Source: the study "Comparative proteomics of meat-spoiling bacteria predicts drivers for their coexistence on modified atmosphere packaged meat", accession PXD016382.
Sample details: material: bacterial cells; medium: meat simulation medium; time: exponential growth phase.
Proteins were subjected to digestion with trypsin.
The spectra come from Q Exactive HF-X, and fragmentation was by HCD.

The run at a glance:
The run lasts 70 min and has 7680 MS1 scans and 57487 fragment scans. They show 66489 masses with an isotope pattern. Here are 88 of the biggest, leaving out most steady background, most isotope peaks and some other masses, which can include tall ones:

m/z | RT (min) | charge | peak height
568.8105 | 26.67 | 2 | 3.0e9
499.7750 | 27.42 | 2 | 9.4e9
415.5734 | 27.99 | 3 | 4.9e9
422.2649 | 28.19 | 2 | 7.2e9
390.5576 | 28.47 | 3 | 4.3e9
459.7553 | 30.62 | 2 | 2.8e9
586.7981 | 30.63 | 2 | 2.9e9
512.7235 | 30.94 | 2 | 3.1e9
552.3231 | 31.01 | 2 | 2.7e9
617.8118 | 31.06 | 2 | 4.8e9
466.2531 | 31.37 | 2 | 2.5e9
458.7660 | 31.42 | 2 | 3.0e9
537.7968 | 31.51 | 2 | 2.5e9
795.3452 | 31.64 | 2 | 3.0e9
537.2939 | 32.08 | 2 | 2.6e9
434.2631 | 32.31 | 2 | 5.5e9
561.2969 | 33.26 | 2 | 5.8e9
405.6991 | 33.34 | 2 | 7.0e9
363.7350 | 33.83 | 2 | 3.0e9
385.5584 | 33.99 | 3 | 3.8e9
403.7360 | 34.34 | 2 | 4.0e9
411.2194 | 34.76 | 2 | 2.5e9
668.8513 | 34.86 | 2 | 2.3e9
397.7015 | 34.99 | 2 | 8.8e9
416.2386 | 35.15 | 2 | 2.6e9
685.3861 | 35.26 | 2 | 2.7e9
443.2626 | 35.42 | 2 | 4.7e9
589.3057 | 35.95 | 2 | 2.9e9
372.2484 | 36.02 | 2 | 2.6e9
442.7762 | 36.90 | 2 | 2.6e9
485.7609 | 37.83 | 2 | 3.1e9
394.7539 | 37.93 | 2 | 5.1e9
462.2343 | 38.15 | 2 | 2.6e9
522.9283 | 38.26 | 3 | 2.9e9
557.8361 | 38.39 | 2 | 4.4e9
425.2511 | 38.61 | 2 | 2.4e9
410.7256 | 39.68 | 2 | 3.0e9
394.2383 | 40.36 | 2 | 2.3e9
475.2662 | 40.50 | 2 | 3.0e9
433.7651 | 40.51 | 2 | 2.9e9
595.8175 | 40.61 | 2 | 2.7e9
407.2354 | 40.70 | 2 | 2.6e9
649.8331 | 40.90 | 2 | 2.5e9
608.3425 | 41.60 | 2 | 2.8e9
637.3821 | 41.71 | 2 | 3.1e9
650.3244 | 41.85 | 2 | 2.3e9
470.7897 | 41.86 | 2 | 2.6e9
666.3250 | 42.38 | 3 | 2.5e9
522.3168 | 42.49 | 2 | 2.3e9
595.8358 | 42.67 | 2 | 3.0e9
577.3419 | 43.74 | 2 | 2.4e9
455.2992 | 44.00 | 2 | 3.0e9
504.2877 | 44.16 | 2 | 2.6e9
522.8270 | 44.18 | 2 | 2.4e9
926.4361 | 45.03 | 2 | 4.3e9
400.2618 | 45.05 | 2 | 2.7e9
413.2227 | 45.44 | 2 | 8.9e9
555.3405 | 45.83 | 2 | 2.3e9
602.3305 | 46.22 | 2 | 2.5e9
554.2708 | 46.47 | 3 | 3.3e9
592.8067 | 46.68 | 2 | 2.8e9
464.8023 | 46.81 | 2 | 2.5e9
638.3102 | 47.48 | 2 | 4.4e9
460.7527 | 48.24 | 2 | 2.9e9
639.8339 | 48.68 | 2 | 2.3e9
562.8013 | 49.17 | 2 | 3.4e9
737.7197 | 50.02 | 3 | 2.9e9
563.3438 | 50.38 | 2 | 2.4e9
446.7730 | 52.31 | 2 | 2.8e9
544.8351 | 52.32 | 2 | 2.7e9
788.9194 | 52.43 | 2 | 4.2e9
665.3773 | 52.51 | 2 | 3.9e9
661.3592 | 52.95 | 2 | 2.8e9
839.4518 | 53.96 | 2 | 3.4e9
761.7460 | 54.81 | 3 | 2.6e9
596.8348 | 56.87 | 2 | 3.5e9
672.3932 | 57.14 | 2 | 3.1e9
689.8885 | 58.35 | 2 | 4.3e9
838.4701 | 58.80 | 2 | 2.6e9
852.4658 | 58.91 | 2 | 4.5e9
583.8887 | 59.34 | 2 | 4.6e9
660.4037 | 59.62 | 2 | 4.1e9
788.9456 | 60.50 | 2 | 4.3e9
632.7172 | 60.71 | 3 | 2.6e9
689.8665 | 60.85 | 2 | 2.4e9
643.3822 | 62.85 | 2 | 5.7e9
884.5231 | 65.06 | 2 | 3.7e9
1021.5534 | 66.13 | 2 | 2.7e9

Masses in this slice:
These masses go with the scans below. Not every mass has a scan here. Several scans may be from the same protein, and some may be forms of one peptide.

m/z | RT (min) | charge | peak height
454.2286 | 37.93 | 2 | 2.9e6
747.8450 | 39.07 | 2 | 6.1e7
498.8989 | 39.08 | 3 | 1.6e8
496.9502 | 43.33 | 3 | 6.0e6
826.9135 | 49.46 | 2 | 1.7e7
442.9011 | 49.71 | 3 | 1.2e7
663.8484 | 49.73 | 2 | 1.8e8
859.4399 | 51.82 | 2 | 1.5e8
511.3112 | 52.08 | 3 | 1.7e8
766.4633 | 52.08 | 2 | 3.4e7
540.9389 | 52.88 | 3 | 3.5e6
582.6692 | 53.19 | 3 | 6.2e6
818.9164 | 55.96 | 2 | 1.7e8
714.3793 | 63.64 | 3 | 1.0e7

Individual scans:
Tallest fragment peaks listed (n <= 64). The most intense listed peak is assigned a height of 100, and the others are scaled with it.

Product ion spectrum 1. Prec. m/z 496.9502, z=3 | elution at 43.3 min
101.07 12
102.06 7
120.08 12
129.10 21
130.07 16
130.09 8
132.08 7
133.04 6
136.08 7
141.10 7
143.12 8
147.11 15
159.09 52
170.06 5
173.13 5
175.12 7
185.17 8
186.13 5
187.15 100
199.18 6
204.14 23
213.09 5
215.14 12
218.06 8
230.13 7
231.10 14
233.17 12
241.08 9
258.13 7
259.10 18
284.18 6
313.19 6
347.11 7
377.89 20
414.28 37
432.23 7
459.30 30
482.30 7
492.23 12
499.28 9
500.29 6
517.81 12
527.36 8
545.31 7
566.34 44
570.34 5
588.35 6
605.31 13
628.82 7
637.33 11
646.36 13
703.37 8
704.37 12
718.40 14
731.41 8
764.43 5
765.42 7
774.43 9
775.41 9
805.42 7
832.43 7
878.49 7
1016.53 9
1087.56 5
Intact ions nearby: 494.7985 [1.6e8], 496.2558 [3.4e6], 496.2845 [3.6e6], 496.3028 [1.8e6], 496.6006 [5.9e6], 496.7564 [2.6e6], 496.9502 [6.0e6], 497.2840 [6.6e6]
Fragment matches: 147.11 is y1 +K; 204.14 is y2 +G; 414.28 is y4 +PI; 527.36 is y5 +I; 517.81 is y10++; 566.34 is y11++ +P; 377.89 is y11+++; 259.10 is b2 +EE; 129.10 is y1-H2O; 130.09 is y1-NH3; 186.13 is y2-H2O; 241.08 is b2-H2O; 102.06 is a1; 231.10 is a2; 492.23 is int PAGEH; 605.31 is int PAGEHI
Possible identities:
- EEVPAGEHIIPIGK 0.90

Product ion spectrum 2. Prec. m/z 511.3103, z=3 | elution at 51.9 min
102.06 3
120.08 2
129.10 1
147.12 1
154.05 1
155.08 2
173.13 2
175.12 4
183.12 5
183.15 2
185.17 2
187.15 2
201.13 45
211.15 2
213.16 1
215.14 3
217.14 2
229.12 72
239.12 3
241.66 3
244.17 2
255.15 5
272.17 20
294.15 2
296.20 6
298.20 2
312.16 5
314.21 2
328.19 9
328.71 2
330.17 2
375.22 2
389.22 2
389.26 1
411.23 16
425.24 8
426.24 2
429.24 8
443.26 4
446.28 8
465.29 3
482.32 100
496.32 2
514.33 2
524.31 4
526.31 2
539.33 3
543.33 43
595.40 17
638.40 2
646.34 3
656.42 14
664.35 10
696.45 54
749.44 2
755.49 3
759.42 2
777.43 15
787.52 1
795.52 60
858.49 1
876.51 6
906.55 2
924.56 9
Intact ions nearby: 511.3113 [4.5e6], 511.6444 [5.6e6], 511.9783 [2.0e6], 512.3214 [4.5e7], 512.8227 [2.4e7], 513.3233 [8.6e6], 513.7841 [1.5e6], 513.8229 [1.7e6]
Fragment matches: 175.12 is y1 +R; 446.28 is y4 +GIT; 543.33 is y5 +P; 272.17 is y5++; 656.42 is y6 +L; 328.71 is y6++; 755.49 is y7 +V; 239.12 is b2 +TH; 664.35 is b6; 777.43 is b7 +L; 389.22 is b7++; 876.51 is b8 +V; 526.31 is y5-NH3; 646.34 is b6-H2O; 759.42 is b7-H2O; 858.49 is b8-H2O; 749.44 is a7; 426.24 is int PLTN; 539.33 is int PLTNL; 638.40 is int PLTNLV
Possible identities:
- THPLTNLVLPGITR 0.99

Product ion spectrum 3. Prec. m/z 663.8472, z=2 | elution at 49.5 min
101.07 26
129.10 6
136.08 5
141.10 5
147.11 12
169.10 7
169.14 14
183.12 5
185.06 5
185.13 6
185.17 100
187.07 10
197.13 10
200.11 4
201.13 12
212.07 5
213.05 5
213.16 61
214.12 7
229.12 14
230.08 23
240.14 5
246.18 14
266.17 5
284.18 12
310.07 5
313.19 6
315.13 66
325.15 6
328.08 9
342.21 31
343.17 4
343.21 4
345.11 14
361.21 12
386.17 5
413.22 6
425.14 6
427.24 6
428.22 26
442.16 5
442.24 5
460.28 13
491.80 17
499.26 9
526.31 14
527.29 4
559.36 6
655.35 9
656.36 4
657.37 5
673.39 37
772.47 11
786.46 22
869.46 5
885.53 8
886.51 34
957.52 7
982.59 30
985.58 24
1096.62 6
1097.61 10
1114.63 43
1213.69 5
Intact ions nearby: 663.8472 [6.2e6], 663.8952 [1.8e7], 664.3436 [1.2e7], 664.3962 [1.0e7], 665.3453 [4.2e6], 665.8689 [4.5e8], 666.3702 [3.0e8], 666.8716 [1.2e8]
Fragment matches: 147.11 is y1 +K; 284.18 is y2 +H; 413.22 is y3 +E; 526.31 is y4 +L; 786.46 is y6 +LF; 885.53 is y7 +V; 982.59 is y8 +P; 491.80 is y8++; 1097.61 is y9 +D; 230.08 is b2 +DN; 345.11 is b3 +D; 442.16 is b4 +P; 129.10 is y1-H2O; 266.17 is y2-H2O; 212.07 is b2-H2O; 213.05 is b2-NH3; 328.08 is b3-NH3; 425.14 is b4-NH3
Possible identities:
- DNDPVLFLEHK 0.99
Likely also present: IVEVNVNVVDVK/2 at m/z 663.89, with 213.16 is b2; 246.18 is y2; 342.21 is b3; 361.21 is y3; 460.28 is y4; 559.36 is y5; 772.47 is y7; 886.51 is y8; 985.58 is y9; 1114.63 is y10; 1213.69 is y11

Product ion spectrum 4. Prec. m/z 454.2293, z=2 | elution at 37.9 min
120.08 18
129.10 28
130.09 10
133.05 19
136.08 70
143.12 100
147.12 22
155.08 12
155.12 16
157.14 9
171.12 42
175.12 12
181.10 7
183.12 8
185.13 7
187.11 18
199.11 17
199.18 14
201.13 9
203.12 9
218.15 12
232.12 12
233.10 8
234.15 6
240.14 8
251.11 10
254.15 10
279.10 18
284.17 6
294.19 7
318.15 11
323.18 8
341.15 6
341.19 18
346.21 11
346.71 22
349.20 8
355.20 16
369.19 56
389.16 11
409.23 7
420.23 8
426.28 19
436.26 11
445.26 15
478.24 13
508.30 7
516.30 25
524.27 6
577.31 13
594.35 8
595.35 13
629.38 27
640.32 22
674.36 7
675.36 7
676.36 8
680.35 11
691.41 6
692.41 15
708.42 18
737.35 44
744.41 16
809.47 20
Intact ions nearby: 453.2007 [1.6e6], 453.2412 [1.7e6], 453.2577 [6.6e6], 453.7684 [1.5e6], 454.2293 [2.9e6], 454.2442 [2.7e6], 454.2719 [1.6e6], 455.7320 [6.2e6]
Fragment matches: 147.12 is y1 +K; 218.15 is y2 +A; 349.20 is y3 +M; 478.24 is y4 +E; 577.31 is y5 +V; 171.12 is b2 +GL; 129.10 is y1-H2O; 130.09 is y1-NH3; 201.13 is y2-NH3; 143.12 is a2; 389.16 is int C[Carbamidomethyl]VE; 133.05 is imm C(cam)
Possible identities:
- GLC[Carbamidomethyl]VEMAK 0.99

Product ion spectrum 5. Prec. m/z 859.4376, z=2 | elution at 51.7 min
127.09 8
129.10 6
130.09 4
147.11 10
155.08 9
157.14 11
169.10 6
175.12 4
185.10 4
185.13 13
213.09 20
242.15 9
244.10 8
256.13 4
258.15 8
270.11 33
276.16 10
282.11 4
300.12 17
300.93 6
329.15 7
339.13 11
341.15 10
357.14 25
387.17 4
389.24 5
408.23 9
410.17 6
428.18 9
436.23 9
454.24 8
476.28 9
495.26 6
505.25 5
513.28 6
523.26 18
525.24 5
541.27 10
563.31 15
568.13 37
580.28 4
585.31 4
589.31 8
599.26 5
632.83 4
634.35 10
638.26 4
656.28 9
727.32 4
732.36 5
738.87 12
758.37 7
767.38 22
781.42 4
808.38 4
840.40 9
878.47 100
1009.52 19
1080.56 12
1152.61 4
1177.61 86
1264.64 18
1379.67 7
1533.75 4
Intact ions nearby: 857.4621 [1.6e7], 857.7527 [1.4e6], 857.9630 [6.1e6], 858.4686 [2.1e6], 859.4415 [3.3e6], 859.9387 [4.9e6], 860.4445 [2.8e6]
Fragment matches: 147.11 is y1 +K; 276.16 is y2 +E; 389.24 is y3 +I; 476.28 is y4 +S; 563.31 is y5 +S; 634.35 is y6 +A; 781.42 is y7 +F; 878.47 is y8 +P; 1009.52 is y9 +M; 1080.56 is y10 +A; 1177.61 is y11 +P; 589.31 is y11++; 1264.64 is y12 +S; 632.83 is y12++; 1379.67 is y13 +D; 738.87 is y14++ +P; 1533.75 is y15 +G; 767.38 is y15++; 185.13 is b2 +LA; 242.15 is b3 +G; 541.27 is b6 +PDS; 840.40 is b9 +PAM; 129.10 is y1-H2O; 130.09 is y1-NH3; 258.15 is y2-H2O; 758.37 is y15-H2O++; 436.23 is b5-H2O; 523.26 is b6-H2O; 157.14 is a2; 513.28 is a6; 127.09 is int GP-CO; 155.08 is int GP; 169.10 is int PA; 185.10 is int SP; 213.09 is int PD; 256.13 is int SPA; 270.11 is int GPD; 341.15 is int AGPD; 357.14 is int GPDS; 387.17 is int SPAM; 599.26 is int PDSPAM
Possible identities:
- LAGPDSPAMPFASSIEK 0.99

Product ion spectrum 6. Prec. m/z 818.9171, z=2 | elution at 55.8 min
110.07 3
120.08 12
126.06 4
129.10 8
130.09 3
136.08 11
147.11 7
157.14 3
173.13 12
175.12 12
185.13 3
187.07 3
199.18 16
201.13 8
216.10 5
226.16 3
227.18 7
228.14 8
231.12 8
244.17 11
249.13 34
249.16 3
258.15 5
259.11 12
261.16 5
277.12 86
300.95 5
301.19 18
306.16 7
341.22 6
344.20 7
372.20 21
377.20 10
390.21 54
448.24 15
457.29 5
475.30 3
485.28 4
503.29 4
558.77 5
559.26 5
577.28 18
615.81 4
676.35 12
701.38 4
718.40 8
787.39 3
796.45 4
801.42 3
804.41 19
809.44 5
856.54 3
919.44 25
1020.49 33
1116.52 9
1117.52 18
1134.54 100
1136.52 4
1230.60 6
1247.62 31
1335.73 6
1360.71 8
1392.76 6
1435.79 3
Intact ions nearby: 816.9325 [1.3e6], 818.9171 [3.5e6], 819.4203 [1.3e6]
Fragment matches: 175.12 is y1 +R; 306.16 is y2 +M; 377.20 is y3 +A; 448.24 is y4 +A; 577.28 is y5 +E; 676.35 is y6 +V; 804.41 is y7 +Q; 919.44 is y8 +D; 1020.49 is y9 +T; 1134.54 is y10 +N; 1247.62 is y11 +I; 1360.71 is y12 +L; 277.12 is b2 +EF; 390.21 is b3 +L; 503.29 is b4 +I; 787.39 is y7-NH3; 1116.52 is y10-H2O; 1117.52 is y10-NH3; 558.77 is y10-H2O++; 1230.60 is y11-NH3; 615.81 is y11-NH3++; 259.11 is b2-H2O; 372.20 is b3-H2O; 485.28 is b4-H2O; 249.13 is a2; 475.30 is a4; 199.18 is int LI-CO; 216.10 is int NT; 227.18 is int LI; 228.14 is int IN; 261.16 is int FL; 341.22 is int LIN; 120.08 is imm F; 559.26 is y10-H2O++ iso1
Possible identities:
- EFLINTDQVEAAMR 0.99

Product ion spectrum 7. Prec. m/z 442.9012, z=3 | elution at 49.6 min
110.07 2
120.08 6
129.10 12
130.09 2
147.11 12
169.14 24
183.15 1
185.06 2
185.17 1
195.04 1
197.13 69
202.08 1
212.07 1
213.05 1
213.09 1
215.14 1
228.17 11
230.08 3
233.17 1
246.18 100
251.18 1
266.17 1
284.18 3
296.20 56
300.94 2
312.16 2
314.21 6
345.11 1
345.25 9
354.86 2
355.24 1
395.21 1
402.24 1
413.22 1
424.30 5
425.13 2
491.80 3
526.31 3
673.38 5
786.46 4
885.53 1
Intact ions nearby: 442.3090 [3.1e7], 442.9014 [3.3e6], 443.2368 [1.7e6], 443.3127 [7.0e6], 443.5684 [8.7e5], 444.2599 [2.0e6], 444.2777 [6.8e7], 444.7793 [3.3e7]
The same neutral mass as scan 3, in a different charge state and at about the same time. The peaks in common include that scan's b3, y1, y2, y3, y4, y6, y7 and y8++.
Fragment matches: 147.11 is y1 +K; 284.18 is y2 +H; 413.22 is y3 +E; 526.31 is y4 +L; 673.38 is y5 +F; 786.46 is y6 +L; 885.53 is y7 +V; 491.80 is y8++ +P; 230.08 is b2 +DN; 345.11 is b3 +D; 129.10 is y1-H2O; 130.09 is y1-NH3; 266.17 is y2-H2O; 395.21 is y3-H2O; 212.07 is b2-H2O; 213.05 is b2-NH3; 425.13 is b4-NH3; 202.08 is a2; 110.07 is imm H; 120.08 is imm F
Possible identities:
- DNDPVLFLEHK 0.90

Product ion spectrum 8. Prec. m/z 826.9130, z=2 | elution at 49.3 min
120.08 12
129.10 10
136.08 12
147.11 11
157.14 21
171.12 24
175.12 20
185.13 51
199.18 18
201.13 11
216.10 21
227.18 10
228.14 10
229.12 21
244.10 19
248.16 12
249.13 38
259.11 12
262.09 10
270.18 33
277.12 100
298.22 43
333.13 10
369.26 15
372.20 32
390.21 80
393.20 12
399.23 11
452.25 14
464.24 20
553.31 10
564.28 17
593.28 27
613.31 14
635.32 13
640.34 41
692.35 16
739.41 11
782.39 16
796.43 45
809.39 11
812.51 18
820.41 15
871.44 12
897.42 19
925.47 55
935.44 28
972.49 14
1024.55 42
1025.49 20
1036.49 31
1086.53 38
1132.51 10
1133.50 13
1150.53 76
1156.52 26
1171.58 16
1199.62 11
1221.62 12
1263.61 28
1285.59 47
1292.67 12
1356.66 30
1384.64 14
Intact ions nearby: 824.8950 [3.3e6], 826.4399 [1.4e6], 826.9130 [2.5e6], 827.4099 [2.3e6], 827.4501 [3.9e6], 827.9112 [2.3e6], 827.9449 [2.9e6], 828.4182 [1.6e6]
Compared with scan 6, the neutral mass is about 15.99 Da heavier. Recurring here: that scan's b2, b3 and y1. Moved by the same mass: that scan's y3 to 393.20, y4 to 464.24, y5 to 593.28, y6 to 692.35, y7 to 820.41.
Fragment matches: 175.12 is y1 +R; 393.20 is y3 +AM[Oxidation]; 464.24 is y4 +A; 593.28 is y5 +E; 692.35 is y6 +V; 820.41 is y7 +Q; 935.44 is y8 +D; 1036.49 is y9 +T; 1150.53 is y10 +N; 1263.61 is y11 +I; 277.12 is b2 +EF; 390.21 is b3 +L; 871.44 is y8-CH4SO; 972.49 is y9-CH4SO; 1086.53 is y10-CH4SO; 1132.51 is y10-H2O; 1133.50 is y10-NH3; 1199.62 is y11-CH4SO; 259.11 is b2-H2O; 372.20 is b3-H2O; 1171.58 is b10-H2O; 249.13 is a2; 120.08 is imm F
Possible identities:
- EFLINTDQVEAAM[Oxidation]R 0.99
Likely also present: ALIANM[Oxidation]VEGVSTGFTK/2 at m/z 827.44, with 147.11 is y1; 185.13 is b2; 248.16 is y2; 298.22 is b3; 369.26 is b4; 452.25 is y4; 553.31 is y5; 640.34 is y6; 739.41 is y7; 796.43 is y8; 925.47 is y9; 1024.55 is y10; 1356.66 is y13

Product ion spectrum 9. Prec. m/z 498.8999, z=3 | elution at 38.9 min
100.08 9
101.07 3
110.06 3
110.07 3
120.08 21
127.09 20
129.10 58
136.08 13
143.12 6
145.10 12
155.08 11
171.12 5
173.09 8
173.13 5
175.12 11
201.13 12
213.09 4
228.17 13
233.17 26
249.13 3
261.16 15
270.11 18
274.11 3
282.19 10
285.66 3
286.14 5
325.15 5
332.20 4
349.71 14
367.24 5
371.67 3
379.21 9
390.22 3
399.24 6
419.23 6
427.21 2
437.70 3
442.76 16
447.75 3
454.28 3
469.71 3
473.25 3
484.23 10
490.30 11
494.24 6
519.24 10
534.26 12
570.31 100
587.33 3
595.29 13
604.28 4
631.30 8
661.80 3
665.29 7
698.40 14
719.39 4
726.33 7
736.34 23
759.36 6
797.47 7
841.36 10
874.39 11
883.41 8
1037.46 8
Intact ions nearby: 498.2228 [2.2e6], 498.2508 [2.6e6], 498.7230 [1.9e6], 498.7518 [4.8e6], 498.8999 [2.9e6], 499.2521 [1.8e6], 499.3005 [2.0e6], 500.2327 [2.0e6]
Fragment matches: 175.12 is y1 +R; 427.21 is y3 +HD; 484.23 is y4 +G; 631.30 is y5 +F; 759.36 is y6 +Q; 874.39 is y7 +D; 437.70 is y7++; 1037.46 is y8 +Y; 519.24 is y8++; 604.28 is y10++ +GL; 661.80 is y11++ +D; 173.09 is b2 +AT; 371.67 is y6-NH3++; 155.08 is b2-H2O; 270.11 is b3-H2O; 145.10 is a2; 274.11 is int TDG; 286.14 is int DGL; 101.07 is imm Q; 110.07 is imm H; 120.08 is imm F; 136.08 is imm Y
Possible identities:
- ATDGLYDQFGHDR 0.99
Likely also present: GPDMTDFGR/2 at m/z 498.22, with 379.21 is y3; 494.24 is y4; 595.29 is y5; 726.33 is y6; 841.36 is y7

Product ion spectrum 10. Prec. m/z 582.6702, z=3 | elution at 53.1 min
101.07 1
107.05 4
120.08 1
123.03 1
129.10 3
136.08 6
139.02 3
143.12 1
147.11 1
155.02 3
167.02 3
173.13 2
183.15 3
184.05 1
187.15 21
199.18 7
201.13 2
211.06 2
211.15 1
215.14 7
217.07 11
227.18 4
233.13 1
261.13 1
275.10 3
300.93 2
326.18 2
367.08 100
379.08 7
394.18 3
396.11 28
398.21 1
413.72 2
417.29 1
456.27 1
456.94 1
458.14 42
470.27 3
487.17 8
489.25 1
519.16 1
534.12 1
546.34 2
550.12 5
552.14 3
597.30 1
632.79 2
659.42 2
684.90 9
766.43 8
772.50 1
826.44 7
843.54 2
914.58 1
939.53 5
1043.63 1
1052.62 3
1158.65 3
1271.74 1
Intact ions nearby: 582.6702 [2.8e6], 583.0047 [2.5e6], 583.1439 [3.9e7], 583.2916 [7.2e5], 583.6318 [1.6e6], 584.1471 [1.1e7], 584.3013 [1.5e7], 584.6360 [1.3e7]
Fragment matches: 147.11 is y1 +K; 417.29 is y4 +AAK; 546.34 is y5 +E; 659.42 is y6 +I; 772.50 is y7 +I; 843.54 is y8 +A; 914.58 is y9 +A; 1043.63 is y10 +E; 1158.65 is y11 +D; 1271.74 is y12 +L; 684.90 is y13++ +P; 456.94 is y13+++; 766.43 is y14++ +Y; 215.14 is b2 +TI; 129.10 is y1-H2O; 187.15 is a2; 136.08 is imm Y
Possible identities:
- TIYPLDEAAIIEAAKK 0.99

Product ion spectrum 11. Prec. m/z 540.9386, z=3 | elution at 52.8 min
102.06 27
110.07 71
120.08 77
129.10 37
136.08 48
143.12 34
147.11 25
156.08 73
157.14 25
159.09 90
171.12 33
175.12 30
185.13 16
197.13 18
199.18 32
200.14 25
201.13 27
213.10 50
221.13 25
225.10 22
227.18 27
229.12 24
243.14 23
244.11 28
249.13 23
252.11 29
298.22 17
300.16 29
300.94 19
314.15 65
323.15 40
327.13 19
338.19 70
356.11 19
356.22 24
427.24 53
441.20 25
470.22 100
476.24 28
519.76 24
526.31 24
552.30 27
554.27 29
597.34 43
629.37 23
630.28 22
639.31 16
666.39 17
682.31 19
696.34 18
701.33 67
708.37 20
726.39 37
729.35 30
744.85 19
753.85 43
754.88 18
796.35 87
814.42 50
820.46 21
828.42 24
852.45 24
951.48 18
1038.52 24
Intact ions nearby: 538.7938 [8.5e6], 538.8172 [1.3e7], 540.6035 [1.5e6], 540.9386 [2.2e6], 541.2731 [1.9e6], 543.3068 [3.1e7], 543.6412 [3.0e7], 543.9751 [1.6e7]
Fragment matches: 156.08 is y1 +H; 213.10 is y2 +G; 314.15 is y3 +T; 427.24 is y4 +L; 526.31 is y5 +V; 597.34 is y6 +A; 726.39 is y7 +E; 252.11 is b2 +NH; 323.15 is b3 +A; 470.22 is b4 +F; 682.31 is b6 +PD; 796.35 is b7 +N; 708.37 is y7-H2O; 696.34 is b13-NH3++; 300.16 is int VEA; 327.13 is int PDN; 102.06 is imm E; 110.07 is imm H; 120.08 is imm F
Possible identities:
- NHAFPDNVEAVLTGH 0.99

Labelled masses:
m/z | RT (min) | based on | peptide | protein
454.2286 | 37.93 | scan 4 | GLC[Carbamidomethyl]VEMAK | Alpha-ketoacid dehydrogenase subunit beta (A0A1D2K762)
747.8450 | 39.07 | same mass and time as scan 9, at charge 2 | ATDGLYDQFGHDR | Alpha-ketoacid dehydrogenase subunit beta (A0A1D2K762)
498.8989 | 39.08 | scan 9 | ATDGLYDQFGHDR | Alpha-ketoacid dehydrogenase subunit beta (A0A1D2K762)
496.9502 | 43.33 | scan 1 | EEVPAGEHIIPIGK | Alpha-ketoacid dehydrogenase subunit beta (A0A1D2K762)
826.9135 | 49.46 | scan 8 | EFLINTDQVEAAM[Oxidation]R | Alpha-ketoacid dehydrogenase subunit beta (A0A1D2K762)
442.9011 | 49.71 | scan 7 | DNDPVLFLEHK | Alpha-ketoacid dehydrogenase subunit beta (A0A1D2K762)
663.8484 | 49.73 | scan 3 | DNDPVLFLEHK | Alpha-ketoacid dehydrogenase subunit beta (A0A1D2K762)
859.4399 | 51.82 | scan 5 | LAGPDSPAMPFASSIEK | Alpha-ketoacid dehydrogenase subunit beta (A0A1D2K762)
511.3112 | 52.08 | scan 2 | THPLTNLVLPGITR | dat
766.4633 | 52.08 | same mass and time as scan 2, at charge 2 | THPLTNLVLPGITR | dat
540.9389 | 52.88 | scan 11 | NHAFPDNVEAVLTGH | dat
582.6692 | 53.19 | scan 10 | TIYPLDEAAIIEAAKK | Alpha-ketoacid dehydrogenase subunit beta (A0A1D2K762)
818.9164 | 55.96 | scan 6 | EFLINTDQVEAAMR | Alpha-ketoacid dehydrogenase subunit beta (A0A1D2K762)
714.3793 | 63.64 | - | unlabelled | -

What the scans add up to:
- Scans 1, 3, 4, 5, 6, 7, 8, 9 and 10: 7 peptides of Alpha-ketoacid dehydrogenase subunit beta (CNY62_01965, A0A1D2K762). These scans cover residues 40-52, 164-174, 182-195, 211-218, 238-253 and 292-322 of its 327 residues.
- Scans 2 and 11: 2 peptides of D-alanine aminotransferase (dat, A0A1D2L7U6). These scans cover residues 100-114 and 193-206 of its 283 residues.